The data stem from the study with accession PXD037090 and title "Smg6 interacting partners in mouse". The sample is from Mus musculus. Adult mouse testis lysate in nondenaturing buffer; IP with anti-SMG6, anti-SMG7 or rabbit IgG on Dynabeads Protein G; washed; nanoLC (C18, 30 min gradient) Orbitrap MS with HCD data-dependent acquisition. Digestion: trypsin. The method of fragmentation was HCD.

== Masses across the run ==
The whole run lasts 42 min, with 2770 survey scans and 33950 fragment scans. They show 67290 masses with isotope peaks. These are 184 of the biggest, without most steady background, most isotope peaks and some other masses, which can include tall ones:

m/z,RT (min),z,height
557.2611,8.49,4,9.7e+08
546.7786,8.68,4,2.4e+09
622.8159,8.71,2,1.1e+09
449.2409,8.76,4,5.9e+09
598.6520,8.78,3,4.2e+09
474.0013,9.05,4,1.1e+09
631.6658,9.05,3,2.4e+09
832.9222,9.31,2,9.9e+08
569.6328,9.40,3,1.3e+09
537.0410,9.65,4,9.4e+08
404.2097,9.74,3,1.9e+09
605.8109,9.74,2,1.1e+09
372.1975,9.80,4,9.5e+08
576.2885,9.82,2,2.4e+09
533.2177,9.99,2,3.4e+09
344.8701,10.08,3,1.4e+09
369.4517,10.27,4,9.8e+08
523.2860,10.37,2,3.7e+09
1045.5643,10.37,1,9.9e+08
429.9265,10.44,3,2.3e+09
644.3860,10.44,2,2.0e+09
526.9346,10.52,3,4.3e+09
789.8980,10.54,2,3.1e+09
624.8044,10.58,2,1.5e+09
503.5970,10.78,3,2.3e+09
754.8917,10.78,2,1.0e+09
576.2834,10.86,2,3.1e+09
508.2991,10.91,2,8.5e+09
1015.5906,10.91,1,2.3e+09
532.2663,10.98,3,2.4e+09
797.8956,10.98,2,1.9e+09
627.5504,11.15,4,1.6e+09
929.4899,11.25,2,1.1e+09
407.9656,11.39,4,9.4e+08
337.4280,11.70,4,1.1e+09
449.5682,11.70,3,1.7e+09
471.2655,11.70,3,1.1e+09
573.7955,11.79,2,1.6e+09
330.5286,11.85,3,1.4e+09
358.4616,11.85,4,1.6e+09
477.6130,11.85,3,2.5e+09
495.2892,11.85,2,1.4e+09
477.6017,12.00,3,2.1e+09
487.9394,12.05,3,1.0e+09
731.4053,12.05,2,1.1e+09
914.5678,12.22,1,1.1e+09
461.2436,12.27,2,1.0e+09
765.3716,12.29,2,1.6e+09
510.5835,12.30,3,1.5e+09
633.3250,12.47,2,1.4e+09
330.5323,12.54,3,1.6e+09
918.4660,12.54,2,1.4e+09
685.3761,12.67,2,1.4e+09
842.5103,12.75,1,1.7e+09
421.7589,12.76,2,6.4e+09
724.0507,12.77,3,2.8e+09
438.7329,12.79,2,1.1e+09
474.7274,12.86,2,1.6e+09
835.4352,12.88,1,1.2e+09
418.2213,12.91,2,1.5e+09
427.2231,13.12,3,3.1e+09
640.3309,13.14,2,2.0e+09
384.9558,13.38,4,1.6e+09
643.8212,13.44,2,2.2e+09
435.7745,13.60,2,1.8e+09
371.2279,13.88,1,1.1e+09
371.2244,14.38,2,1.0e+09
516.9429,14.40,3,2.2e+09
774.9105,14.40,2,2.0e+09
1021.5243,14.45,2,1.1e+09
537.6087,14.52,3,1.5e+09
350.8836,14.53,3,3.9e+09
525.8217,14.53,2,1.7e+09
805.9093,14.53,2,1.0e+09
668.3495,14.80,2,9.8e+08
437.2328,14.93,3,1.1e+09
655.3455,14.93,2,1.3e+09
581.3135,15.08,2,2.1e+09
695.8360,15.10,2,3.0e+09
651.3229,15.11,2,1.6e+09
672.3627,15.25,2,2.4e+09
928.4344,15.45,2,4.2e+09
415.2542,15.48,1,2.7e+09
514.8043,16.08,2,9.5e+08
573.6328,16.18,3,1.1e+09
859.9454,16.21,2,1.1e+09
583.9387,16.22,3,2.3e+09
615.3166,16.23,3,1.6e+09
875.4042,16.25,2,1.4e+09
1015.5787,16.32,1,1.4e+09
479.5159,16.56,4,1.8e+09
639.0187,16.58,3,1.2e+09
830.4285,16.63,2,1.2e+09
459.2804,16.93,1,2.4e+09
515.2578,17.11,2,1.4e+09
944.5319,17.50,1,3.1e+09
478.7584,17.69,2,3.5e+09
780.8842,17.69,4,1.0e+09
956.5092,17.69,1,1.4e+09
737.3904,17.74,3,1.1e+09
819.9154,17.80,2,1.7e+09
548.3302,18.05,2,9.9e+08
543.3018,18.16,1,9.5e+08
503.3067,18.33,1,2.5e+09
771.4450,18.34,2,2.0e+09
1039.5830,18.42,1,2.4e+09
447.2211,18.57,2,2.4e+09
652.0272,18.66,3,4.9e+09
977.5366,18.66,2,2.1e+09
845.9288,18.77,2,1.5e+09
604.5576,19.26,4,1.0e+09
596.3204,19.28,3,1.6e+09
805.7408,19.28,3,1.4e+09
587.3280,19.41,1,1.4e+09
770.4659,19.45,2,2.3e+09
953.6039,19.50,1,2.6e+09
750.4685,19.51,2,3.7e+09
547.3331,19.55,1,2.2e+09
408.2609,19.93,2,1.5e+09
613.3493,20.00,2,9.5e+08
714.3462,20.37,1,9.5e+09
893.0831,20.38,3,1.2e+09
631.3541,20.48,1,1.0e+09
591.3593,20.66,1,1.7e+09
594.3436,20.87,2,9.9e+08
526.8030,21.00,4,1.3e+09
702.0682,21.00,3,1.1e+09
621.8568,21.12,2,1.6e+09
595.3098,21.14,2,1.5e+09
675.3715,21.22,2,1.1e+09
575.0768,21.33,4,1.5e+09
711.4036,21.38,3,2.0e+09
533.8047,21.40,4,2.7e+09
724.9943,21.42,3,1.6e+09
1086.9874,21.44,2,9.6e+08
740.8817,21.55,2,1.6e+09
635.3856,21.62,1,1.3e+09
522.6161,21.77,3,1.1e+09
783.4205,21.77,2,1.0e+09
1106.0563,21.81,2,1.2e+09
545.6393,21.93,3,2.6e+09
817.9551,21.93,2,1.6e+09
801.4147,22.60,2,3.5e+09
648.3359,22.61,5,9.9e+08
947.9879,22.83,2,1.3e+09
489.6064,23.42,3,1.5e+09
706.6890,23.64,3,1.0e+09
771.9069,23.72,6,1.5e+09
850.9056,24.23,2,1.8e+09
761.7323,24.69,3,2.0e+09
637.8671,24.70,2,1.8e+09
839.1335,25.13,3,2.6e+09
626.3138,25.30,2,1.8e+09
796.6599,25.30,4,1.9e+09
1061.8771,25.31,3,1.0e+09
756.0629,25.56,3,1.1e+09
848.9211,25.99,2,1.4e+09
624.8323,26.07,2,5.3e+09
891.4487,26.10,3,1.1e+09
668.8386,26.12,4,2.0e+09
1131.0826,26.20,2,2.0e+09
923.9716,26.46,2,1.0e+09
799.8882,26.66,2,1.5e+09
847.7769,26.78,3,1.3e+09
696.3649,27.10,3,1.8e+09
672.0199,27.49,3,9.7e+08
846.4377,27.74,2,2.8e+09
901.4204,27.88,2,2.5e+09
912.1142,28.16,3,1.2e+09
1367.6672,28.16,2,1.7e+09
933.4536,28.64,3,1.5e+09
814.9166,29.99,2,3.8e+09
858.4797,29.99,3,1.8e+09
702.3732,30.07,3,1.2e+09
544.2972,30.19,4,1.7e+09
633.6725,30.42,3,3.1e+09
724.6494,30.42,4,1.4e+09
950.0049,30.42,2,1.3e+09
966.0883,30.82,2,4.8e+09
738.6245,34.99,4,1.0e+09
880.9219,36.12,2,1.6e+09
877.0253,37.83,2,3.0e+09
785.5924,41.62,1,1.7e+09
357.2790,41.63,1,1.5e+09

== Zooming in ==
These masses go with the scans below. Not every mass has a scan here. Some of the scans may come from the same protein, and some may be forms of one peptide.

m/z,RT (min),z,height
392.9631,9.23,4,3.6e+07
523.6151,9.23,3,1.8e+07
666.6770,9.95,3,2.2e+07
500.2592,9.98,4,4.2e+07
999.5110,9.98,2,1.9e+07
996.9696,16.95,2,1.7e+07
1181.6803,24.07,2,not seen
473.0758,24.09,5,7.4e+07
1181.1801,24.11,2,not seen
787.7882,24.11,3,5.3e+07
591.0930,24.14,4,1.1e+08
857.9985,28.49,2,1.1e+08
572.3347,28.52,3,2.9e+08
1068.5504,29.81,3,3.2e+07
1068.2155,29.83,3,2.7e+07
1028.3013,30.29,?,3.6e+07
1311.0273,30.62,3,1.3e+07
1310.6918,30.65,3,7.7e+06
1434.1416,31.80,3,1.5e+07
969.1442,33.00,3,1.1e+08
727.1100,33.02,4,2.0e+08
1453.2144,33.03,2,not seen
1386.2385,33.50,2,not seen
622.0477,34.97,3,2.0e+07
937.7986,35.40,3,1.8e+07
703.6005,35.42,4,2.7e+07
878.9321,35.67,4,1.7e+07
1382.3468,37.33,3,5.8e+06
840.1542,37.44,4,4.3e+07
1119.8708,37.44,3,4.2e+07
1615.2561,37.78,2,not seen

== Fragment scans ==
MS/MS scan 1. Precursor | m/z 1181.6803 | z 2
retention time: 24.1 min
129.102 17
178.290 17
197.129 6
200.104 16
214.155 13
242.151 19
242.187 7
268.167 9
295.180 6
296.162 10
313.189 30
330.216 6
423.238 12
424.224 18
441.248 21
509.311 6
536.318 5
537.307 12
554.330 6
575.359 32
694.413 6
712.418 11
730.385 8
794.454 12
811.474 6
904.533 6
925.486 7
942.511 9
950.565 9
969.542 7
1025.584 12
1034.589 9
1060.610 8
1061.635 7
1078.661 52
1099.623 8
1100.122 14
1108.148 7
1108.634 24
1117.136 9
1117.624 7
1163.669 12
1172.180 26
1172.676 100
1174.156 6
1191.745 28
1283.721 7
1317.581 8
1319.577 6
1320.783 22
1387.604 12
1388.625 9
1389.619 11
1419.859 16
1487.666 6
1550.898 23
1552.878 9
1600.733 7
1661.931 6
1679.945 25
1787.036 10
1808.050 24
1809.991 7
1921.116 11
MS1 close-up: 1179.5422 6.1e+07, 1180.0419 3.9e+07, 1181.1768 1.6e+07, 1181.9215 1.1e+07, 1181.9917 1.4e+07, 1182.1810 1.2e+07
Possible identities:
#1 QLAQIKEMVELPLRHPALFK picked at isotope +1 - confident
From: Transitional endoplasmic reticulum ATPase (Vcp, Q01853)
Identified fragments: {"y1-H2O": 129.102, "internal AQ": 200.104, "a2": 214.155, "b2": 242.151, "internal IK": 242.187, "b3-H2O": 295.180, "b3-NH3": 296.162, "b3": 313.189, "b4-H2O": 423.238, "b4-NH3": 424.224, "b4": 441.248, "b5-H2O": 536.318, "b5-NH3": 537.307, "b5": 554.330, "y5": 575.359, "y6": 712.418, "b7-NH3": 794.454, "b7": 811.474, "y15(2+)": 904.533, "b8-NH3": 925.486, "b8": 942.511, "b17-NH3(2+)": 969.542, "b18-H2O(2+)": 1025.584, "b18(2+)": 1034.589, "y18(2+)": 1060.610, "y9-NH3": 1061.635, "y9": 1078.661, "b19-NH3(2+)": 1099.623, "b19-NH3(2+) isotope": 1100.122, "y19-H2O(2+)": 1108.148, "y19-NH3(2+)": 1108.634, "p-H2O(2+)": 1172.180, "p-NH3(2+)": 1172.676, "y10": 1191.745, "b11": 1283.721, "y11": 1320.783, "y12": 1419.859, "y13": 1550.898, "y14-H2O": 1661.931, "y14": 1679.945, "b15": 1787.036, "y15": 1808.050, "y16": 1921.116}

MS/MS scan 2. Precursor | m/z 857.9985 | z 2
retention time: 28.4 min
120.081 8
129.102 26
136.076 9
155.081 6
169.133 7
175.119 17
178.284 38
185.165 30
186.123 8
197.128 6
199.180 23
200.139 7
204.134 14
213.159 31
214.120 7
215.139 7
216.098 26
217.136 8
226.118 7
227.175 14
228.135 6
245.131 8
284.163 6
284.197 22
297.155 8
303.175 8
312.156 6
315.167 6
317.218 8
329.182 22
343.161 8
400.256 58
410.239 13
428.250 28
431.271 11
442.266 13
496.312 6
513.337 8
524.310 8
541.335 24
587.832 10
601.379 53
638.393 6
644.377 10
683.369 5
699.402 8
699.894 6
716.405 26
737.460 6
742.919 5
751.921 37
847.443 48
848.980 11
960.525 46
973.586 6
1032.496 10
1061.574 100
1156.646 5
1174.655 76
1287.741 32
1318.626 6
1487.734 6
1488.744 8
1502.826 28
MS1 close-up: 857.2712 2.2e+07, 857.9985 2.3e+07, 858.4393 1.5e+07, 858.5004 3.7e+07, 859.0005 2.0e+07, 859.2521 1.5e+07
Possible identities:
#1 IVSQLLTLMDGLKQR - confident
From: Transitional endoplasmic reticulum ATPase (Vcp, Q01853)
Identified fragments: {"y1": 175.119, "a2": 185.165, "internal LT-H2O": 197.128, "internal LL-CO": 199.180, "b2": 213.159, "internal LT": 215.139, "internal SQ": 216.098, "internal LM-CO": 217.136, "internal LL": 227.175, "internal LM": 245.131, "internal VSQ-H2O": 297.155, "y2": 303.175, "internal VSQ": 315.167, "internal SQL": 329.182, "a4": 400.256, "b4-H2O": 410.239, "b4": 428.250, "y3": 431.271, "internal SQLL": 442.266, "a5": 513.337, "b5-NH3": 524.310, "b5": 541.335, "y10(2+)": 587.832, "y5": 601.379, "y11(2+)": 644.377, "y12-H2O(2+)": 699.402, "y12-NH3(2+)": 699.894, "y6": 716.405, "b7-H2O": 737.460, "y13-H2O(2+)": 742.919, "y13(2+)": 751.921, "y7": 847.443, "p-H2O(2+)": 848.980, "y8": 960.525, "y9": 1061.574, "y10-H2O": 1156.646, "y10": 1174.655, "y11": 1287.741, "y13": 1502.826}

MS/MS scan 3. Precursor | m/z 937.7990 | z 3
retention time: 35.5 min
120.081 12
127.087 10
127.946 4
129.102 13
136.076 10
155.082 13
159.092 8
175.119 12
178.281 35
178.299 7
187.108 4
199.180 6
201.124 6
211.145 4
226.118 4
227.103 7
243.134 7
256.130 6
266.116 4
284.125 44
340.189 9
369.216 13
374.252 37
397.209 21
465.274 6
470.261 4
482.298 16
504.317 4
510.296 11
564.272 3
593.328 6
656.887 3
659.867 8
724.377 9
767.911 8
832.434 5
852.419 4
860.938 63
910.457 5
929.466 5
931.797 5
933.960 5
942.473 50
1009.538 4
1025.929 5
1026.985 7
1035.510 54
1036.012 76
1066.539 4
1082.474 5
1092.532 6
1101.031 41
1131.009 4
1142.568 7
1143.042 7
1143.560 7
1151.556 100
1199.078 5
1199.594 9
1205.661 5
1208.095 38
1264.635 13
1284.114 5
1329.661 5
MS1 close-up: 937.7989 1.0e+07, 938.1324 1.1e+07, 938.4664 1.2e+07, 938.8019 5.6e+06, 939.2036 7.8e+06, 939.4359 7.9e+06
Possible identities:
#1 GPELLTMW[Oxidation]FGESEANVREIFDKAR - leaning
#2 GPELLTM[Oxidation]WFGESEANVREIFDKAR - doubtful
From: Transitional endoplasmic reticulum ATPase (Vcp, Q01853)
Identified fragments, taking the likeliest candidate: {"F immonium": 120.081, "a2": 127.087, "b2": 155.082, "W immonium": 159.092, "y1": 175.119, "internal PE": 227.103, "internal EL": 243.134, "a3": 256.130, "b3-H2O": 266.116, "b3": 284.125, "internal PEL": 340.189, "a4": 369.216, "y3": 374.252, "b4": 397.209, "a5": 482.298, "b5": 510.296, "b6-H2O": 593.328, "y11(2+)": 659.867, "y13(2+)": 767.911, "y14(2+)": 832.434, "y15-NH3(2+)": 852.419, "y15(2+)": 860.938, "p-H2O(3+)": 931.797, "y17-NH3(2+)": 1026.985, "y17(2+)": 1035.510, "y17(2+) isotope": 1036.012, "y18(2+)": 1101.031, "y19-NH3(2+)": 1143.042, "y19(2+)": 1151.556, "y20-H2O(2+)": 1199.078, "y20-NH3(2+)": 1199.594, "y20(2+)": 1208.095, "y21(2+)": 1264.635}

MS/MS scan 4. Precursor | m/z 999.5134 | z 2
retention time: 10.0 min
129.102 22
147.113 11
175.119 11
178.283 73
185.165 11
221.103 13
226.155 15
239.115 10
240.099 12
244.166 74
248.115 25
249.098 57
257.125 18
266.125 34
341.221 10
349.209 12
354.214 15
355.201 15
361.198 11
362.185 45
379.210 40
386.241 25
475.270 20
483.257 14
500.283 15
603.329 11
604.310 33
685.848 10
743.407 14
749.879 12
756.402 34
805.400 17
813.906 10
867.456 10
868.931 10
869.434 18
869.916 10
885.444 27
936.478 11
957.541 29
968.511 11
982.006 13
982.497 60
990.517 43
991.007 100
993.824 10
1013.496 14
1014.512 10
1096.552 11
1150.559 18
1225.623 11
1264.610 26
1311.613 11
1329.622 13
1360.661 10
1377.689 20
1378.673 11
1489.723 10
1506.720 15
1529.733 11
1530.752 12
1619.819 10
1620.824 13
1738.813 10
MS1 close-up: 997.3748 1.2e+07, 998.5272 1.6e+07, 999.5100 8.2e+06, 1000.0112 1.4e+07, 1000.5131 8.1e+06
Possible identities:
#1 QHLLEINHQEQQQQPK - confident
From: WD repeat-containing protein 62 (Wdr62, Q3U3T8)
Identified fragments: {"y1-H2O": 129.102, "y1": 147.113, "y2-H2O": 226.155, "y2": 244.166, "b2-H2O": 248.115, "b2-NH3": 249.098, "internal QQ": 257.125, "b2": 266.125, "y3-H2O": 354.214, "y3-NH3": 355.201, "b3-H2O": 361.198, "b3-NH3": 362.185, "b3": 379.210, "b4-NH3": 475.270, "y4-NH3": 483.257, "y4": 500.283, "b5-H2O": 603.329, "b5-NH3": 604.310, "b11(2+)": 685.848, "b12(2+)": 749.879, "y6": 756.402, "b13-NH3(2+)": 805.400, "b13(2+)": 813.906, "b14-H2O(2+)": 868.931, "b14-NH3(2+)": 869.434, "y7": 885.444, "b8-NH3": 968.511, "p-H2O(2+)": 990.517, "p-NH3(2+)": 991.007, "y8": 1013.496, "b9-NH3": 1096.552, "y9": 1150.559, "y10": 1264.610, "y11-NH3": 1360.661, "y11": 1377.689, "y12-NH3": 1489.723, "y12": 1506.720, "y13": 1619.819, "y13 isotope": 1620.824}

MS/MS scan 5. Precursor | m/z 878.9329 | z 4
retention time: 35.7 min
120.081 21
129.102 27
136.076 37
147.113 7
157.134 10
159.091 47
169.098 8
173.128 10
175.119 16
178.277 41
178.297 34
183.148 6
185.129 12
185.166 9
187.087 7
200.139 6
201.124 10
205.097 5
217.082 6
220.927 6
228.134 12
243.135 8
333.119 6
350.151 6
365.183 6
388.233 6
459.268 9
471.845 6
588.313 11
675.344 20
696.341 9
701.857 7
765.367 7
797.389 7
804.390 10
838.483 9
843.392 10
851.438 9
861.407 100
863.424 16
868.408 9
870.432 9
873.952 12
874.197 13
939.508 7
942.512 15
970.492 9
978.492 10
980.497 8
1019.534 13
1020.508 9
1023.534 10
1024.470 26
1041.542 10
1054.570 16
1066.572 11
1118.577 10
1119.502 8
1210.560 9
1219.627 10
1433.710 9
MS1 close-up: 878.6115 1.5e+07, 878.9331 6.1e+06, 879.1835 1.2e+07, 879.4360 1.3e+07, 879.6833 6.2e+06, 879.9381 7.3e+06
Possible identities:
#1 AIANEC[Carbamidomethyl]QANFISIKGPELLTM[Oxidation]WFGESEANVR picked at isotope +1 - leaning
#2 AIANEC[Carbamidomethyl]QANFISIKGPELLTMW[Oxidation]FGESEANVR picked at isotope +1 - doubtful
#3 AIANEC[Carbamidomethyl]QANFISIKGP[Oxidation]ELLTMWFGESEANVR picked at isotope +1 - doubtful
From: Transitional endoplasmic reticulum ATPase (Vcp, Q01853)
Identified fragments, taking the likeliest candidate: {"F immonium": 120.081, "a2": 157.134, "W immonium": 159.091, "y1": 175.119, "b2": 185.129, "y3": 388.233, "y4": 459.268, "y5": 588.313, "y6": 675.344, "y7": 804.390, "y8-H2O": 843.392, "y8": 861.407, "b18-NH3(2+)": 970.492, "b10": 1119.502}

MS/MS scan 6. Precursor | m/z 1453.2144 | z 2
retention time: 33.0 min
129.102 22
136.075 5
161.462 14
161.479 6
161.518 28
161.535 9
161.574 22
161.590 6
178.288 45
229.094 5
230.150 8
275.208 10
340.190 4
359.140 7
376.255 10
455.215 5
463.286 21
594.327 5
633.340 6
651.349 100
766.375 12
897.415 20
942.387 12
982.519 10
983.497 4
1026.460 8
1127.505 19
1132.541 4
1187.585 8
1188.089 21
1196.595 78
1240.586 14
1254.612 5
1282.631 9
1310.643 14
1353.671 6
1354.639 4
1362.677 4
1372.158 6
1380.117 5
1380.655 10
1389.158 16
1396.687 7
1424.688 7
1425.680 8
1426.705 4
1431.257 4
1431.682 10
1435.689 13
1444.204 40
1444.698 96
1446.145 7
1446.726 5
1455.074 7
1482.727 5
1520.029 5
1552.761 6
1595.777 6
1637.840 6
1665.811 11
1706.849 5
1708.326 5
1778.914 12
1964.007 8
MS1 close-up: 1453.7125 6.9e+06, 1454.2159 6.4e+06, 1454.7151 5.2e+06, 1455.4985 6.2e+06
Possible identities:
#1 GGNIGDGGGAADRVINQILTEMDGMSTKK - confident
From: Transitional endoplasmic reticulum ATPase (Vcp, Q01853)
Identified fragments: {"y1-H2O": 129.102, "b3": 229.094, "internal TK": 230.150, "y2": 275.208, "y3": 376.255, "y4": 463.286, "y5": 594.327, "y6-H2O": 633.340, "y6": 651.349, "y7": 766.375, "y8": 897.415, "b12": 942.387, "y17(2+)": 982.519, "y9": 1026.460, "y10": 1127.505, "y23-H2O(2+)": 1187.585, "y23-NH3(2+)": 1188.089, "y23(2+)": 1196.595, "y11": 1240.586, "y25(2+)": 1282.631, "b15": 1310.643, "y12": 1353.671, "a16": 1396.687, "b16": 1424.688, "b16 isotope": 1425.680, "p-H2O(2+)": 1444.204, "p-NH3(2+)": 1444.698, "b17": 1552.761, "y14": 1595.777, "a18": 1637.840, "b18": 1665.811, "b19": 1778.914, "y17": 1964.007}

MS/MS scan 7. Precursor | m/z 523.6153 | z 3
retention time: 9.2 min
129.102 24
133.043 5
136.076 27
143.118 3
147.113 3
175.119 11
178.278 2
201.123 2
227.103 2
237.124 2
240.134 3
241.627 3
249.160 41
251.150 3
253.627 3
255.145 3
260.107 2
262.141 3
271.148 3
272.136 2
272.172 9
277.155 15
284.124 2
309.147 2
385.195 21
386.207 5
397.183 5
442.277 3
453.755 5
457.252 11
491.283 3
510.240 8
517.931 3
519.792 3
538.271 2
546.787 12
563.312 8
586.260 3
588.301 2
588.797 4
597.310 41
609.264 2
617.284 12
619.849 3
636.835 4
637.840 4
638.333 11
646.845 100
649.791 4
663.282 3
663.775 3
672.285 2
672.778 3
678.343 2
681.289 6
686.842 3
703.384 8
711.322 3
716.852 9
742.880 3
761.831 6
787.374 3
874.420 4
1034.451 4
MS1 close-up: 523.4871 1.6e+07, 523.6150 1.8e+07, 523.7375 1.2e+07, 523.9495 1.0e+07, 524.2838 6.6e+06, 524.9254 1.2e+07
Possible identities:
#1 YIVTGENGHRPAVR - confident
From: a variant or close relative of WD repeat-containing protein 62 (Wdr62, Q3U3T8)
Identified fragments: {"Y immonium": 136.076, "y1": 175.119, "internal VT": 201.123, "a2": 249.160, "b2": 277.155, "y4": 442.277, "y8(2+)": 453.755, "y10-NH3(2+)": 538.271, "y10(2+)": 546.787, "y11-H2O(2+)": 588.301, "y11-NH3(2+)": 588.797, "y11(2+)": 597.310, "y12-H2O(2+)": 637.840, "y12-NH3(2+)": 638.333, "y12(2+)": 646.845, "y13(2+)": 703.384}

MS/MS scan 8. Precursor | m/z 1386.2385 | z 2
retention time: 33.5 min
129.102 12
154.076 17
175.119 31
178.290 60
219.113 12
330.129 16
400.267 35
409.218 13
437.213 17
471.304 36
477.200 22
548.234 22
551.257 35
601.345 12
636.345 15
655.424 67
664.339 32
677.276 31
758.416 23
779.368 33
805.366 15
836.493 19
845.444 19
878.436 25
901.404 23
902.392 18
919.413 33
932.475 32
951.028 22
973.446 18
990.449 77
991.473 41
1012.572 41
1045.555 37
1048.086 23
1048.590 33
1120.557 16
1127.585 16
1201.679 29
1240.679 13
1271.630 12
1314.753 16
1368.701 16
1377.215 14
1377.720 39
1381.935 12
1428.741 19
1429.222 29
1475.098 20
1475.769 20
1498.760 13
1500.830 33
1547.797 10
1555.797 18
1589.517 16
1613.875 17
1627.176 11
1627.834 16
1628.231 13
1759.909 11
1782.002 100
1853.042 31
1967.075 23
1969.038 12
Possible identities:
#1 AFEEAEKNAPAIIFIDELDAIAPKR - confident
From: Transitional endoplasmic reticulum ATPase (Vcp, Q01853)
Identified fragments: {"y1": 175.119, "b2": 219.113, "internal EEA": 330.129, "y3": 400.267, "y4": 471.304, "b4": 477.200, "b5": 548.234, "y6": 655.424, "b6": 677.276, "b7": 805.366, "b8-H2O": 901.404, "b8-NH3": 902.392, "b8": 919.413, "b9": 990.449, "y9": 1012.572, "y19(2+)": 1048.086, "y19(2+) isotope": 1048.590, "y10": 1127.585, "y11": 1240.679, "b12": 1271.630, "p-H2O(2+)": 1377.215, "p-NH3(2+)": 1377.720, "y13": 1500.830, "b15-NH3": 1627.834, "b16": 1759.909, "y16": 1782.002, "y17": 1853.042, "y18": 1967.075}

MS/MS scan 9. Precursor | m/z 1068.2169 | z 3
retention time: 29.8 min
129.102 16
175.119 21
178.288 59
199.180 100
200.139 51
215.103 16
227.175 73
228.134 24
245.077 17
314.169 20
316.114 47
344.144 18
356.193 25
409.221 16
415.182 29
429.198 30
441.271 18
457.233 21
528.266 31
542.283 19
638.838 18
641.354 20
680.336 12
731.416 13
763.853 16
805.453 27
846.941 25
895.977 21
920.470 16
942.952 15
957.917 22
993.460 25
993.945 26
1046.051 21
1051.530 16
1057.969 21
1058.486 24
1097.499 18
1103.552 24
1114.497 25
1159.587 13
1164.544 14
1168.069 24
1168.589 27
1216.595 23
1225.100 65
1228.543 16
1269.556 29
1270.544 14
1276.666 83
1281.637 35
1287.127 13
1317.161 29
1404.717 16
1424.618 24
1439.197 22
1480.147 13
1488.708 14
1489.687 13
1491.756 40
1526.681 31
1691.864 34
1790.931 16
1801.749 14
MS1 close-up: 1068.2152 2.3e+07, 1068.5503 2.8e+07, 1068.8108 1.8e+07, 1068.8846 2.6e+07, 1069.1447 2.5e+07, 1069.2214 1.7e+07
Possible identities:
#1 LIVDEAINEDNSVVSLSQPKMDELQLFR - confident
From: Transitional endoplasmic reticulum ATPase (Vcp, Q01853)
Identified fragments: {"y1": 175.119, "a2": 199.180, "internal VD": 215.103, "b2": 227.175, "internal DE": 245.077, "internal EAI": 314.169, "internal DEA": 316.114, "internal VDE": 344.144, "internal VDEA": 415.182, "internal DEAI": 429.198, "b4": 441.271, "y10(2+)": 638.838, "b6": 641.354, "y6": 805.453, "y15(2+)": 895.977, "y7": 920.470, "y18(2+)": 1046.051, "y8": 1051.530, "y19(2+)": 1103.552, "y20-NH3(2+)": 1159.587, "y20(2+)": 1168.069, "y21-NH3(2+)": 1216.595, "y21(2+)": 1225.100, "y10": 1276.666, "y22(2+)": 1281.637, "y23(2+)": 1317.161, "y11": 1404.717, "y25(2+)": 1439.197, "y26(2+)": 1488.708, "y12": 1491.756, "y14": 1691.864, "y15": 1790.931}
Further peaks fit a co-eluting peptide: NLQTC[Carbamidomethyl]MEVLEALC[Carbamidomethyl]DGSLGDC[Carbamidomethyl]KEAAEAYR [z=3] - b2 228.134, b3 356.193, y6 680.336, y9 1097.499, y11 1269.556, y14 1526.681, y16 1801.749

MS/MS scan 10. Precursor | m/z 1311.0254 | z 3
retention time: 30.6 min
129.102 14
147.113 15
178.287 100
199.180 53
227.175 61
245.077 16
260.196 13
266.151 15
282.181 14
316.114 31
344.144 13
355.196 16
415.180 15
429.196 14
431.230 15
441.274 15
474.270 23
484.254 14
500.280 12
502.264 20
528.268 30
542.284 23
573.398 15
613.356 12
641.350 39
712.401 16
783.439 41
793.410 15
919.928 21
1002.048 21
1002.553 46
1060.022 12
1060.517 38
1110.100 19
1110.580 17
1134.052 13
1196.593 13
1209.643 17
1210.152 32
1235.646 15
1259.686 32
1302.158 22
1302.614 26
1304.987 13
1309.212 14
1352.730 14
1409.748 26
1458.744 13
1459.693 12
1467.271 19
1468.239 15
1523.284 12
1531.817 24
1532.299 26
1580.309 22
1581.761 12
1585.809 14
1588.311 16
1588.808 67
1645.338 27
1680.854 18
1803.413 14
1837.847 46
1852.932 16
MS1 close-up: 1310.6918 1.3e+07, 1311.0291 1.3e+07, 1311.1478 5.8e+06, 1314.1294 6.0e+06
Possible identities:
#1 LIVDEAINEDNSVVSLSQPKMDELQ[Deamidated]LFRGDTVLLK picked at isotope +1 - tentative
#2 LIVDEAINEDNSVVSLSQ[Deamidated]PKMDELQLFRGDTVLLK picked at isotope +1 - doubtful
From: Transitional endoplasmic reticulum ATPase (Vcp, Q01853)
Identified fragments, taking the likeliest candidate: {"y1-H2O": 129.102, "y1": 147.113, "a2": 199.180, "b2": 227.175, "internal DE": 245.077, "y2": 260.196, "internal DEA": 316.114, "internal VDE": 344.144, "internal VDEA": 415.180, "internal DEAI": 429.196, "b4": 441.274, "y5": 573.398, "a6": 613.356, "b6": 641.350, "y17(2+)": 1002.553, "y19(2+)": 1110.100, "y21(2+)": 1210.152, "y22(2+)": 1259.686, "p-NH3(3+)": 1304.987, "y23(2+)": 1309.212, "y24(2+)": 1352.730, "y25(2+)": 1409.748, "y26-NH3(2+)": 1458.744, "y26(2+)": 1467.271, "y27-NH3(2+)": 1523.284, "y27(2+)": 1531.817, "y28-NH3(2+)": 1580.309, "b15-NH3": 1581.761, "y28(2+)": 1588.808, "y29(2+)": 1645.338, "y30(2+)": 1680.854}

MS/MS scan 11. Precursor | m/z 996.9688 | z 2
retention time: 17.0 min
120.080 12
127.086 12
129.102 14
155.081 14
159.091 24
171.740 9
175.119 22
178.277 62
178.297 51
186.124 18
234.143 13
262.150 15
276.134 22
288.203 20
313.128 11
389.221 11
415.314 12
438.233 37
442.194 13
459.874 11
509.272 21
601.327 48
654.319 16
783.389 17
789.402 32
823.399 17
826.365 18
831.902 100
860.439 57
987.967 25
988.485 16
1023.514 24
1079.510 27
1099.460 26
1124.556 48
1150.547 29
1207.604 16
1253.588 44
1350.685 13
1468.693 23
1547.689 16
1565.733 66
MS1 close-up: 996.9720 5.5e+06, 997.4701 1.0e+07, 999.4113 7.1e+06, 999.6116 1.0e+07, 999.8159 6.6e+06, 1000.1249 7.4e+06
Possible identities:
#1 WSGPPSQETYASTPSEIR - confident
From: WD repeat-containing protein 62 (Wdr62, Q3U3T8)
Identified fragments: {"internal GP-CO": 127.086, "internal GP": 155.081, "W immonium": 159.091, "y1": 175.119, "y2": 288.203, "b3-H2O": 313.128, "internal PSQE": 442.194, "y5": 601.327, "y14(2+)": 783.389, "y7": 789.402, "y15-NH3(2+)": 823.399, "y15(2+)": 831.902, "y8": 860.439, "p-H2O(2+)": 987.967, "y9": 1023.514, "y10": 1124.556, "y11": 1253.588, "y13": 1468.693, "y14": 1565.733}

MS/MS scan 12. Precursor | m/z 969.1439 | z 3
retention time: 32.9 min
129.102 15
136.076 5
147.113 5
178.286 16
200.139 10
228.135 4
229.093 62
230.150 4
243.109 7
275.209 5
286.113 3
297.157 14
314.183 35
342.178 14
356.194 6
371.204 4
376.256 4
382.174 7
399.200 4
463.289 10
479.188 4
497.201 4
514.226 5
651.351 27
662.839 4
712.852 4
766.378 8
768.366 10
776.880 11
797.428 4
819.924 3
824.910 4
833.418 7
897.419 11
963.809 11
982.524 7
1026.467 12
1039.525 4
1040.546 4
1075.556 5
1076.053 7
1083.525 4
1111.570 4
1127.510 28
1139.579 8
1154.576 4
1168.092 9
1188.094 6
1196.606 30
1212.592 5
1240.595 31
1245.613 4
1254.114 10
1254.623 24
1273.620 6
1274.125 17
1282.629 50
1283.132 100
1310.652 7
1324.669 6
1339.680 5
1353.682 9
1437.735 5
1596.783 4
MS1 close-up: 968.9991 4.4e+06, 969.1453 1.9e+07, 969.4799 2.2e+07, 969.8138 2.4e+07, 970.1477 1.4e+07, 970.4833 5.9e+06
Same neutral mass as scan 6, in a different charge state and at about the same time. Recurring here: that scan's y8, y9, y10, y11, y12, y17(2+), y23(2+) and y25(2+).
Possible identities:
#1 GGNIGDGGGAADRVINQILTEMDGMSTKK - confident
From: Transitional endoplasmic reticulum ATPase (Vcp, Q01853)
Identified fragments: {"y1-H2O": 129.102, "y1": 147.113, "internal NI-CO": 200.139, "internal NI": 228.135, "b3": 229.093, "internal TK": 230.150, "internal NQ": 243.109, "y2": 275.209, "a4": 314.183, "b4": 342.178, "internal INQ": 356.194, "a5": 371.204, "y3": 376.256, "b5-NH3": 382.174, "b5": 399.200, "y4": 463.289, "b6-NH3": 497.201, "b6": 514.226, "y6": 651.351, "b16(2+)": 712.852, "y7": 766.378, "b17-NH3(2+)": 768.366, "b17(2+)": 776.880, "b18-NH3(2+)": 824.910, "b18(2+)": 833.418, "y8": 897.419, "y17(2+)": 982.524, "y9": 1026.467, "y19(2+)": 1075.556, "y19(2+) isotope": 1076.053, "y10": 1127.510, "y21(2+)": 1139.579, "y22(2+)": 1168.092, "y23-NH3(2+)": 1188.094, "y23(2+)": 1196.606, "y11": 1240.595, "y24-NH3(2+)": 1245.613, "y24(2+)": 1254.114, "y24(2+) isotope": 1254.623, "y25-H2O(2+)": 1273.620, "y25-NH3(2+)": 1274.125, "y25(2+)": 1282.629, "y25(2+) isotope": 1283.132, "b15": 1310.652, "y12": 1353.682}

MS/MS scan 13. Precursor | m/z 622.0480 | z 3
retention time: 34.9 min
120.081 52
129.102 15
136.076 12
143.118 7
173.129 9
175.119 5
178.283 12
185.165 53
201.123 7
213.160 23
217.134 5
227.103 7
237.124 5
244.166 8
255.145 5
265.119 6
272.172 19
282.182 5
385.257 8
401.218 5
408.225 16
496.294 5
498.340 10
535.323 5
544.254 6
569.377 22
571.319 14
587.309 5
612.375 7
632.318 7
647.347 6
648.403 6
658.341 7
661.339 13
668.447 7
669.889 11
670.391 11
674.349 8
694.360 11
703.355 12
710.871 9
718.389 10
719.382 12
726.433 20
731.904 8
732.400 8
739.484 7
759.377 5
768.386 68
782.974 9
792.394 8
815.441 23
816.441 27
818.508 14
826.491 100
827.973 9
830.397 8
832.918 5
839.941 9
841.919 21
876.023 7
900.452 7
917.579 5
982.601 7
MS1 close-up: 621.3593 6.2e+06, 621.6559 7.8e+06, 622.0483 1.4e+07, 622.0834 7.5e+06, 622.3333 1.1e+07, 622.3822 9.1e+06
Possible identities:
#1 LVSIIDQIDKAVAIIPR - confident
From: Radial spoke head protein 9 homolog (Rsph9, Q9D9V4)
Identified fragments: {"y1": 175.119, "a2": 185.165, "b2": 213.160, "y2-NH3": 255.145, "y2": 272.172, "b3-H2O": 282.182, "y3": 385.257, "y4": 498.340, "y5": 569.377, "y11(2+)": 612.375, "y6": 668.447, "y12(2+)": 669.889, "y12(2+) isotope": 670.391, "y13(2+)": 726.433, "y7": 739.484, "y14(2+)": 782.974, "y15(2+)": 826.491, "y16(2+)": 876.023, "y9": 982.601}
Further peaks fit a co-eluting peptide: QGFIDLPEFPFGLEPR [z=3] - y5 571.319, b6 674.349, y6 718.389, y7 815.441, b8 900.452

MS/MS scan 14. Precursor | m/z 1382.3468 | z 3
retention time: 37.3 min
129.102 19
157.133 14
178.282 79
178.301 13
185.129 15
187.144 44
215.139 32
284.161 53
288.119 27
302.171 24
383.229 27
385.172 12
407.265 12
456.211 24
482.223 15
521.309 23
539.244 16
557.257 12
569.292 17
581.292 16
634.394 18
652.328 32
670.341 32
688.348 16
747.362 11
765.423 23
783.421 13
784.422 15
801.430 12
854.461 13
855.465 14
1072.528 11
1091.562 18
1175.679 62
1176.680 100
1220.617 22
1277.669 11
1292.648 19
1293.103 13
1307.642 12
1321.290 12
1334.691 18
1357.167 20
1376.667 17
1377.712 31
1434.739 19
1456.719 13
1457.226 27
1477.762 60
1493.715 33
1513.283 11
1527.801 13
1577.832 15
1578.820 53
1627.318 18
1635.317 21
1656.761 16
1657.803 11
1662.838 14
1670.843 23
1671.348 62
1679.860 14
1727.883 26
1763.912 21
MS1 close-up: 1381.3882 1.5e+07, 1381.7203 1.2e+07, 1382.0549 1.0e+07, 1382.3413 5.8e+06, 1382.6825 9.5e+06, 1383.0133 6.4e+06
Possible identities:
#1 AIANEC[Carbamidomethyl]QANFISIKGPELLTM[Oxidation]WFGESEANVREIFDK picked at isotope +1 - tentative
From: Transitional endoplasmic reticulum ATPase (Vcp, Q01853), if the peptide is right
Identified fragments: {"y1-H2O": 129.102, "a2": 157.133, "b2": 185.129, "b5-NH3": 482.223, "y13(2+)": 747.362, "y10": 1220.617, "y22(2+)": 1292.648, "y11": 1307.642, "y25(2+)": 1456.719, "y25(2+) isotope": 1457.226, "y13": 1493.715, "y26(2+)": 1513.283, "y28-NH3(2+)": 1635.317, "y29-NH3(2+)": 1670.843, "y29-NH3(2+) isotope": 1671.348}

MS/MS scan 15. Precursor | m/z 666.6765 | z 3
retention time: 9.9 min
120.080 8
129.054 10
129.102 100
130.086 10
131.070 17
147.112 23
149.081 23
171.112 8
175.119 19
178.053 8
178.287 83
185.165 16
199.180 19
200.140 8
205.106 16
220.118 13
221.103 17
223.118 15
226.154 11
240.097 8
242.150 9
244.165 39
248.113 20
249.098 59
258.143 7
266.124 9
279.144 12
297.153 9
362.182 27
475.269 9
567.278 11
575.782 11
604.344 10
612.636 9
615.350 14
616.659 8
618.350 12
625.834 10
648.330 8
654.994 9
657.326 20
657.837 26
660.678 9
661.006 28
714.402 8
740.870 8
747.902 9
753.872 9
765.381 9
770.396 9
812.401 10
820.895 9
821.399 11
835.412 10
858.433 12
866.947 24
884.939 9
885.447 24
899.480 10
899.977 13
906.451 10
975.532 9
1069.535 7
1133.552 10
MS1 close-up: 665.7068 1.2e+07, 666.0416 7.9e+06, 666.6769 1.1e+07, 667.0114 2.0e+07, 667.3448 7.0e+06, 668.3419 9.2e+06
Same neutral mass as scan 4, in a different charge state and at about the same time. Shared peaks include scan 4's b2, y1, y2 and y7.
Possible identities:
#1 QHLLEINHQEQQQQPK - fairly confident
From: WD repeat-containing protein 62 (Wdr62, Q3U3T8)
Identified fragments: {"y1-H2O": 129.102, "y1-NH3": 130.086, "y1": 147.112, "y2-H2O": 226.154, "y2": 244.165, "b2-H2O": 248.113, "b2-NH3": 249.098, "b2": 266.124, "b3-NH3": 362.182, "b4-NH3": 475.269, "y9-NH3(2+)": 567.278, "y9(2+)": 575.782, "p-H2O(3+)": 660.678, "p-NH3(3+)": 661.006, "b12-H2O(2+)": 740.870, "y12(2+)": 753.872, "y14-NH3(2+)": 858.433, "y14(2+)": 866.947, "y7": 885.447}

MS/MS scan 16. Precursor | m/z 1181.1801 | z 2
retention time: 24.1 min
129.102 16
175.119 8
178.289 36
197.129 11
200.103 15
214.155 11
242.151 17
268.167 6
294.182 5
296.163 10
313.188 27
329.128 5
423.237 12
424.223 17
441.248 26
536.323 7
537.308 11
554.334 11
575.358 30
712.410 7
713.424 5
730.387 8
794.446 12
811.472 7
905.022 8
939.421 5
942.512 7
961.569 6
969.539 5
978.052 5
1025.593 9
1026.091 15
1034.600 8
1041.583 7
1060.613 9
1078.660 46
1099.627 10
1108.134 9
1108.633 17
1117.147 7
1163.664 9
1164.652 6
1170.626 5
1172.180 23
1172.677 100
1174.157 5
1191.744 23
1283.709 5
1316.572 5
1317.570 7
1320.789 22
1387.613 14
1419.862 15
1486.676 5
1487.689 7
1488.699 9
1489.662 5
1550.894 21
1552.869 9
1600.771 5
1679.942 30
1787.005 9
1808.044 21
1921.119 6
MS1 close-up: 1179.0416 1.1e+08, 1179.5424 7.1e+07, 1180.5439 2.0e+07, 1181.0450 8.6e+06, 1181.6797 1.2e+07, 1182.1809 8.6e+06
Possible identities:
#1 QLAQIKEMVELPLRHPALFK - confident
From: Transitional endoplasmic reticulum ATPase (Vcp, Q01853)
Identified fragments: {"y1-H2O": 129.102, "internal AQ": 200.103, "a2": 214.155, "b2": 242.151, "y2": 294.182, "b3-NH3": 296.163, "b3": 313.188, "b4-H2O": 423.237, "b4-NH3": 424.223, "b4": 441.248, "b5-H2O": 536.323, "b5-NH3": 537.308, "b5": 554.334, "y5": 575.358, "y6": 712.410, "b7-NH3": 794.446, "b7": 811.472, "b8": 942.512, "b17-NH3(2+)": 969.539, "b17(2+)": 978.052, "b18-H2O(2+)": 1025.593, "b18-NH3(2+)": 1026.091, "b18(2+)": 1034.600, "b9": 1041.583, "y18(2+)": 1060.613, "y9": 1078.660, "b19-NH3(2+)": 1099.627, "b19(2+)": 1108.134, "y19-NH3(2+)": 1108.633, "y19(2+)": 1117.147, "b10": 1170.626, "p-H2O(2+)": 1172.180, "p-NH3(2+)": 1172.677, "y10": 1191.744, "b11": 1283.709, "y11": 1320.789, "y12": 1419.862, "y13": 1550.894, "y14": 1679.942, "b15": 1787.005, "y15": 1808.044, "y16": 1921.119}

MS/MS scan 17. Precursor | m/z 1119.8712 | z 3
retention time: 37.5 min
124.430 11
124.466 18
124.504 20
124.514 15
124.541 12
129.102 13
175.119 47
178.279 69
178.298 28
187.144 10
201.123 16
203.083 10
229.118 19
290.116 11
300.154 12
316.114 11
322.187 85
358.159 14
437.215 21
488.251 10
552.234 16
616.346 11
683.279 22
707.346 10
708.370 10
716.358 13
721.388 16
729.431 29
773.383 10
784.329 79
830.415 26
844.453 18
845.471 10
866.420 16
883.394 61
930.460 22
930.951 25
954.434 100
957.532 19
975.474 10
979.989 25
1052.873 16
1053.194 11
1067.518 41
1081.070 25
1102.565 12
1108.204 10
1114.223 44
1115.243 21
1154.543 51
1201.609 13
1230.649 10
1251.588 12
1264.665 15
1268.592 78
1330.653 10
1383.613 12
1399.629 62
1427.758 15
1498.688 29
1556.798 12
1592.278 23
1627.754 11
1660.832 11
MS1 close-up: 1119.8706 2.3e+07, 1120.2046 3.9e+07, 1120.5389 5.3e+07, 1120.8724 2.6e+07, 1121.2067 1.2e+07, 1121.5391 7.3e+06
Possible identities:
#1 KKMDLIDLEDETIDAEVMNSLAVTMDDFR - confident
From: Transitional endoplasmic reticulum ATPase (Vcp, Q01853)
Identified fragments: {"b2(2+)": 129.102, "y1": 175.119, "internal SL": 201.123, "internal DL": 229.118, "internal IDA": 300.154, "internal DAE": 316.114, "y2": 322.187, "internal DLE": 358.159, "y3": 437.215, "internal KMDL": 488.251, "y4": 552.234, "b5": 616.346, "y5": 683.279, "b12-H2O(2+)": 707.346, "b12(2+)": 716.358, "b6": 729.431, "y6": 784.329, "b14(2+)": 830.415, "b7": 844.453, "y7": 883.394, "b16(2+)": 930.460, "y8": 954.434, "b8": 957.532, "b17(2+)": 979.989, "y9": 1067.518, "y10": 1154.543, "b10": 1201.609, "y11-NH3": 1251.588, "y11": 1268.592, "b11": 1330.653, "y12": 1399.629, "y13": 1498.688, "y14": 1627.754}

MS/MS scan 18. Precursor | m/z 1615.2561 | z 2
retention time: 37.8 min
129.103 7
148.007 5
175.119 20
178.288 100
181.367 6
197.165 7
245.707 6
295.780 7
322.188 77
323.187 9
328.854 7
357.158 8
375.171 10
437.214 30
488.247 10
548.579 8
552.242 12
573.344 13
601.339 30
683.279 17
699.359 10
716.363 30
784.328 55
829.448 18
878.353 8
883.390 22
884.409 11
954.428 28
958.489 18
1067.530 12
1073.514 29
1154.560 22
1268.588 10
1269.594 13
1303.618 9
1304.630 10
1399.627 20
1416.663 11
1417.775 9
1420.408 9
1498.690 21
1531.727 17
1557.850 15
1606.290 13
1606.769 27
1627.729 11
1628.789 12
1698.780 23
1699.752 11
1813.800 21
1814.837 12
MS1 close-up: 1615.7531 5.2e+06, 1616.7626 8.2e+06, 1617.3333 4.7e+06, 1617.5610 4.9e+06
Compared with scan 17, the neutral mass is about 128.09 Da lighter. The peaks in common include scan 17's y7, y8, y9, y10, y11, y12, y13 and y14. Moved by the same mass: scan 17's b5 to 488.247 (b4 here), b6 to 601.339 (b5 here), b7 to 716.363 (b6 here), b8 to 829.448 (b7 here), b10 to 1073.514 (b9 here).
Possible identities:
#1 KMDLIDLEDETIDAEVMNSLAVTMDDFR - confident
From: Transitional endoplasmic reticulum ATPase (Vcp, Q01853)
Identified fragments: {"y1": 175.119, "y2": 322.188, "b3-H2O": 357.158, "b3": 375.171, "y3": 437.214, "b4": 488.247, "y4": 552.242, "a5": 573.344, "b5": 601.339, "y5": 683.279, "b6": 716.363, "y6": 784.328, "b7": 829.448, "y7": 883.390, "y8": 954.428, "b8": 958.489, "y9": 1067.530, "b9": 1073.514, "y10": 1154.560, "y11": 1268.588, "y11 isotope": 1269.594, "b11": 1303.618, "b11 isotope": 1304.630, "y12": 1399.627, "y13": 1498.690, "b13": 1531.727, "y14": 1627.729, "y15": 1698.780, "y16": 1813.800}

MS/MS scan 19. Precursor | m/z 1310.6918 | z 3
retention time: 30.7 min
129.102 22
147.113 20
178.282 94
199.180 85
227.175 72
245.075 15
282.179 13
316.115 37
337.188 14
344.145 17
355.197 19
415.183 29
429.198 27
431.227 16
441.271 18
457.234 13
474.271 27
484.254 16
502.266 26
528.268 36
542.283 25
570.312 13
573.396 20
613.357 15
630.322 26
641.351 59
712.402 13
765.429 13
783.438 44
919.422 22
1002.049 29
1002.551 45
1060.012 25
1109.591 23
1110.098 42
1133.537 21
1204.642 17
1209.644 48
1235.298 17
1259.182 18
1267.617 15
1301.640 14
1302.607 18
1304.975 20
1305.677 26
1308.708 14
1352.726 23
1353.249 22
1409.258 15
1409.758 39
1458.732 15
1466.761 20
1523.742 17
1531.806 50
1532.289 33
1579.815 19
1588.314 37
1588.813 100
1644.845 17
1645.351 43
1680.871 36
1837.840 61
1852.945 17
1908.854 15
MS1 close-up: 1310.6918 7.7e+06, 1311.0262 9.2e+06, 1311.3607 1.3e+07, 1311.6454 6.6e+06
Possible identities:
#1 LIVDEAINEDNSVVSLSQPKMDELQLFRGDTVLLK picked at isotope +1 - tentative
#2 LIVDEAIN[Deamidated]EDNSVVSLSQPKMDELQLFRGDTVLLK - doubtful
#3 LIVDEAINEDN[Deamidated]SVVSLSQPKMDELQLFRGDTVLLK - doubtful
From: Transitional endoplasmic reticulum ATPase (Vcp, Q01853)
Identified fragments, taking the likeliest candidate: {"y1-H2O": 129.102, "y1": 147.113, "a2": 199.180, "b2": 227.175, "internal DEA": 316.115, "internal VDE": 344.145, "internal VDEA": 415.183, "internal DEAI": 429.198, "b4": 441.271, "b5": 570.312, "y5": 573.396, "a6": 613.357, "b6": 641.351, "y17(2+)": 1002.049, "y17(2+) isotope": 1002.551, "y19(2+)": 1109.591, "y19(2+) isotope": 1110.098, "y21(2+)": 1209.644, "y22(2+)": 1259.182, "y23(2+)": 1308.708, "y25(2+)": 1409.258, "y25(2+) isotope": 1409.758, "y26(2+)": 1466.761, "y28-NH3(2+)": 1579.815, "y28(2+)": 1588.314, "y28(2+) isotope": 1588.813, "y29(2+)": 1644.845, "y29(2+) isotope": 1645.351}

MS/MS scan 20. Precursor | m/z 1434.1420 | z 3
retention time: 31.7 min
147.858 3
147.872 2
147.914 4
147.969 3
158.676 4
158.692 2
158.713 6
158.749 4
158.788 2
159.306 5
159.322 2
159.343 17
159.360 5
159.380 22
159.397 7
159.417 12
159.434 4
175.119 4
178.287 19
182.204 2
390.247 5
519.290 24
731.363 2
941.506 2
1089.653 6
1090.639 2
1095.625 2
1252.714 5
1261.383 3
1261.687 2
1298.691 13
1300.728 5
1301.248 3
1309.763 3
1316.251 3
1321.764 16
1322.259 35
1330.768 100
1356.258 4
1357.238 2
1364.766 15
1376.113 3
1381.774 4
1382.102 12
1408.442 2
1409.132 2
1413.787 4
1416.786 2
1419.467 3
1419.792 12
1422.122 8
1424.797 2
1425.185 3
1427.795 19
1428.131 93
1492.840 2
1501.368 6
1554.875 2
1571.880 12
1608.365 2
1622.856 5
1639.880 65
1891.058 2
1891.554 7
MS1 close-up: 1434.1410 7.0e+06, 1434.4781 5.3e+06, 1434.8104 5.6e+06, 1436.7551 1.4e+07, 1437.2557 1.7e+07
Possible identities:
#1 NVFIIGATNRPDIIDPAILRPGRLDQLIYIPLPDEKSR picked at isotope +1 - tentative
From: Transitional endoplasmic reticulum ATPase (Vcp, Q01853), if the peptide is right
Identified fragments: {"y1": 175.119, "y3": 390.247, "y4": 519.290, "y6": 731.363, "y8": 941.506, "b20(2+)": 1095.625, "b12": 1298.691, "y23-H2O(2+)": 1321.764, "y23-NH3(2+)": 1322.259, "y23(2+)": 1330.768, "b25-NH3(2+)": 1356.258, "b25(2+)": 1364.766, "b26-H2O(2+)": 1419.792, "p-H2O(3+)": 1427.795, "p-NH3(3+)": 1428.131, "y26-NH3(2+)": 1492.840, "y26(2+)": 1501.368, "y13": 1571.880, "b15-NH3": 1622.856, "b15": 1639.880, "b34(2+)": 1891.058, "b34(2+) isotope": 1891.554}

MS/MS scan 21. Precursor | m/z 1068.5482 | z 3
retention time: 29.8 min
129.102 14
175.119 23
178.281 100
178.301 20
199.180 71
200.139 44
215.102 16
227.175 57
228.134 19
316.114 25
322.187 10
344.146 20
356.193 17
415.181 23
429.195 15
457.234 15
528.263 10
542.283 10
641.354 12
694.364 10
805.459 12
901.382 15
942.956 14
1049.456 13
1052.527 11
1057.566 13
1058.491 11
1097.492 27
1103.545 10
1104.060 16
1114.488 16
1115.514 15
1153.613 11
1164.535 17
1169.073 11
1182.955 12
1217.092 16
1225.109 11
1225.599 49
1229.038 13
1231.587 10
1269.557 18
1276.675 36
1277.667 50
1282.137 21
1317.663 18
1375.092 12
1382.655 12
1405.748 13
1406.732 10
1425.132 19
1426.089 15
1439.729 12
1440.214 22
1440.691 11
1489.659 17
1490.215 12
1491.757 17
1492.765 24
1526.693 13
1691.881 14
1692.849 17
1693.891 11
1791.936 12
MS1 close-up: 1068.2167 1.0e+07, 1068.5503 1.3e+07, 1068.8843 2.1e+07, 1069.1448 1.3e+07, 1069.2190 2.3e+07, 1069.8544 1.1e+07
Possible identities:
#1 LIVDEAINEDNSVVSLSQ[Deamidated]PKMDELQLFR - tentative
#2 LIVDEAINEDN[Deamidated]SVVSLSQPKMDELQLFR - doubtful
From: Transitional endoplasmic reticulum ATPase (Vcp, Q01853), if the peptide is right
Identified fragments, taking the likeliest candidate: {"y1": 175.119, "a2": 199.180, "b2": 227.175, "internal DEA": 316.114, "y2": 322.187, "internal VDE": 344.146, "internal VDEA": 415.181, "internal IVDE": 457.234, "b6": 641.354, "y11-H2O(2+)": 694.364, "y6": 805.459, "y19(2+)": 1104.060, "y21-NH3(2+)": 1217.092, "y21(2+)": 1225.599, "y10": 1276.675, "y22(2+)": 1282.137, "y23(2+)": 1317.663, "y12": 1492.765, "y14": 1692.849, "b16-H2O": 1693.891, "y15": 1791.936}

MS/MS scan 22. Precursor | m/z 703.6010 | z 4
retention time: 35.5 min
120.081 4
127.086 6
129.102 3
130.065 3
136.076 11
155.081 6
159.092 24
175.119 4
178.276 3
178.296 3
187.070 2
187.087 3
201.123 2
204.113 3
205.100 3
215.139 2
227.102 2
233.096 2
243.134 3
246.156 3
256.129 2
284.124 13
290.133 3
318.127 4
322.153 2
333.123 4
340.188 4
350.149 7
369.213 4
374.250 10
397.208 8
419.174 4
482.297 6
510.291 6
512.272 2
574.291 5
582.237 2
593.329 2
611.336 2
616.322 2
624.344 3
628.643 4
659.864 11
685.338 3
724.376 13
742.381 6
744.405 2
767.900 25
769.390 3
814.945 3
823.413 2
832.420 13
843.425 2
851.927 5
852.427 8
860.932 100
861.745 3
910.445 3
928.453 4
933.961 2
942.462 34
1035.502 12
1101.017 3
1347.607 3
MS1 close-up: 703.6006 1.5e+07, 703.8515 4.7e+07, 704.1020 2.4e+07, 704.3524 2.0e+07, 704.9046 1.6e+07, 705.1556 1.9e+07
Possible identities:
#1 GPELLTMW[Oxidation]FGESEANVREIFDKAR - fairly confident
#2 GPELLTM[Oxidation]WFGESEANVREIFDKAR - doubtful
From: Transitional endoplasmic reticulum ATPase (Vcp, Q01853)
Identified fragments, taking the likeliest candidate: {"F immonium": 120.081, "a2": 127.086, "b2": 155.081, "W immonium": 159.092, "y1": 175.119, "internal GE": 187.070, "internal TM-CO": 205.100, "internal LT": 215.139, "internal PE": 227.102, "internal TM": 233.096, "internal EL": 243.134, "y2": 246.156, "a3": 256.129, "b3": 284.124, "internal W[Oxidation]F-CO": 322.153, "internal PEL": 340.188, "internal W[Oxidation]F": 350.149, "a4": 369.213, "y3": 374.250, "b4": 397.208, "a5": 482.297, "b5": 510.291, "y13(3+)": 512.272, "y15(3+)": 574.291, "internal TMW[Oxidation]F": 582.237, "b6-H2O": 593.329, "b6": 611.336, "y10(2+)": 624.344, "y11(2+)": 659.864, "b7": 742.381, "y13(2+)": 767.900, "y14-H2O(2+)": 823.413, "y14(2+)": 832.420, "y21(3+)": 843.425, "y15-H2O(2+)": 851.927, "y15-NH3(2+)": 852.427, "y15(2+)": 860.932, "y17(2+)": 1035.502, "y18(2+)": 1101.017}

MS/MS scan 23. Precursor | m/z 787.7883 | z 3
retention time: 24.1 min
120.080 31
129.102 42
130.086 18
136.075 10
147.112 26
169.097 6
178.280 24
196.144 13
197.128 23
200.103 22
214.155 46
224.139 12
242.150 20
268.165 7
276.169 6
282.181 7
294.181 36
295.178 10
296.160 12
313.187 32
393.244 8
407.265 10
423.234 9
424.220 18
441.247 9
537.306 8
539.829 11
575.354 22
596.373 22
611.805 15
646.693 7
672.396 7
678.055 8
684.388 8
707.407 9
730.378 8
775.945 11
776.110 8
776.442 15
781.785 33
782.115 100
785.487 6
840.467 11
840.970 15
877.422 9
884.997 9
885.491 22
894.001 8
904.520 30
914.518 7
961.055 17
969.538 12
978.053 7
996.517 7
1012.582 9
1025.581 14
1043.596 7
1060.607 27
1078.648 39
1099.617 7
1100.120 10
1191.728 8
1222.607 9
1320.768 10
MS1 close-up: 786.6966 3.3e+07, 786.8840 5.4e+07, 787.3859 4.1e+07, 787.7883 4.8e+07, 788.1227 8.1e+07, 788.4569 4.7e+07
The same neutral mass as scan 16, in a different charge state and at about the same time. The peaks in common include scan 16's b4, b17(2+), y2, y5, y9, y10, y11 and y18(2+).
Possible identities:
#1 QLAQIKEMVELPLRHPALFK - confident
From: Transitional endoplasmic reticulum ATPase (Vcp, Q01853)
Identified fragments: {"F immonium": 120.080, "y1-H2O": 129.102, "y1-NH3": 130.086, "y1": 147.112, "internal PA": 169.097, "internal AQ": 200.103, "a2": 214.155, "b2-H2O": 224.139, "b2": 242.150, "y2-H2O": 276.169, "internal PAL": 282.181, "y2": 294.181, "b3-H2O": 295.178, "b3-NH3": 296.160, "b3": 313.187, "y3": 407.265, "b4-H2O": 423.234, "b4-NH3": 424.220, "b4": 441.247, "b5-NH3": 537.306, "y9(2+)": 539.829, "y5": 575.354, "y10(2+)": 596.373, "internal PLRHPA": 672.396, "y18(3+)": 707.407, "y13(2+)": 775.945, "y13(2+) isotope": 776.442, "p-H2O(3+)": 781.785, "p-NH3(3+)": 782.115, "y14(2+)": 840.467, "y14(2+) isotope": 840.970, "b15-H2O(2+)": 884.997, "b15-NH3(2+)": 885.491, "b15(2+)": 894.001, "y15(2+)": 904.520, "y16(2+)": 961.055, "b17-NH3(2+)": 969.538, "b17(2+)": 978.053, "b18-H2O(2+)": 1025.581, "y18(2+)": 1060.607, "y9": 1078.648, "b19-NH3(2+)": 1099.617, "b19-NH3(2+) isotope": 1100.120, "y10": 1191.728, "y11": 1320.768}

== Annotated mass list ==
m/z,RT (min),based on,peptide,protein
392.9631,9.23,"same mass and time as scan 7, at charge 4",YIVTGENGHRPAVR,a variant or close relative of Wdr62
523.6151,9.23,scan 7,YIVTGENGHRPAVR,a variant or close relative of Wdr62
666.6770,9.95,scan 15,QHLLEINHQEQQQQPK,Wdr62
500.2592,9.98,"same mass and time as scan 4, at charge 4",QHLLEINHQEQQQQPK,Wdr62
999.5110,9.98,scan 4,QHLLEINHQEQQQQPK,Wdr62
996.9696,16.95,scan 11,WSGPPSQETYASTPSEIR,Wdr62
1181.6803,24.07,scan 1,QLAQIKEMVELPLRHPALFK picked at isotope +1,Vcp
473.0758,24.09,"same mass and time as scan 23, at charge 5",QLAQIKEMVELPLRHPALFK,Vcp
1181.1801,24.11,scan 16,QLAQIKEMVELPLRHPALFK,Vcp
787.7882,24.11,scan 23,QLAQIKEMVELPLRHPALFK,Vcp
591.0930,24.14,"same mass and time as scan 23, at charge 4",QLAQIKEMVELPLRHPALFK,Vcp
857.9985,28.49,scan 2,IVSQLLTLMDGLKQR,Vcp
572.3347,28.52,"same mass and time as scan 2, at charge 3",IVSQLLTLMDGLKQR,Vcp
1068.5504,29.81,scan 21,LIVDEAINEDNSVVSLSQ[Deamidated]PKMDELQLFR (only a guess),"Vcp, if the peptide is right"
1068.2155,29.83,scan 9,LIVDEAINEDNSVVSLSQPKMDELQLFR,Vcp
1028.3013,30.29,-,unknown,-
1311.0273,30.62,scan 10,LIVDEAINEDNSVVSLSQPKMDELQ[Deamidated]LFRGDTVLLK picked at isotope +1 (uncertain),Vcp
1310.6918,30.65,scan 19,LIVDEAINEDNSVVSLSQPKMDELQLFRGDTVLLK picked at isotope +1 (uncertain),Vcp
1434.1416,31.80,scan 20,NVFIIGATNRPDIIDPAILRPGRLDQLIYIPLPDEKSR picked at isotope +1 (uncertain),"Vcp, if the peptide is right"
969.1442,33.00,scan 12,GGNIGDGGGAADRVINQILTEMDGMSTKK,Vcp
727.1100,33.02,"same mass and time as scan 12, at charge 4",GGNIGDGGGAADRVINQILTEMDGMSTKK,Vcp
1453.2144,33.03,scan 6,GGNIGDGGGAADRVINQILTEMDGMSTKK,Vcp
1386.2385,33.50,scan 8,AFEEAEKNAPAIIFIDELDAIAPKR,Vcp
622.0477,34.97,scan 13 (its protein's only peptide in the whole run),LVSIIDQIDKAVAIIPR,Rsph9 (rests on one peptide)
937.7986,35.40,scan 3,GPELLTMW[Oxidation]FGESEANVREIFDKAR (site uncertain),Vcp
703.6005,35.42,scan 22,GPELLTMW[Oxidation]FGESEANVREIFDKAR (site uncertain),Vcp
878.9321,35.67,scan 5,AIANEC[Carbamidomethyl]QANFISIKGPELLTM[Oxidation]WFGESEANVR picked at isotope +1 (site uncertain),Vcp
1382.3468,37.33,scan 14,AIANEC[Carbamidomethyl]QANFISIKGPELLTM[Oxidation]WFGESEANVREIFDK picked at isotope +1 (uncertain),"Vcp, if the peptide is right"
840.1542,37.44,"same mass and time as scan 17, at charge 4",KKMDLIDLEDETIDAEVMNSLAVTMDDFR,Vcp
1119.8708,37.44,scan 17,KKMDLIDLEDETIDAEVMNSLAVTMDDFR,Vcp
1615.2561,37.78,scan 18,KMDLIDLEDETIDAEVMNSLAVTMDDFR,Vcp

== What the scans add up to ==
- Scans 1, 2, 3, 5, 6, 8, 9, 10, 12, 16, 17, 18, 19, 22 and 23: 10 peptides of Transitional endoplasmic reticulum ATPase (Vcp, Q01853). These scans cover residues 26-60, 212-231, 289-313, 324-338, 425-453, 530-567 and 587-615 of its 806 residues. Scans 14, 20 and 21 may belong here too.
- Scans 4, 7, 11 and 15: 3 peptides of WD repeat-containing protein 62 (Wdr62, Q3U3T8) or of its close relatives.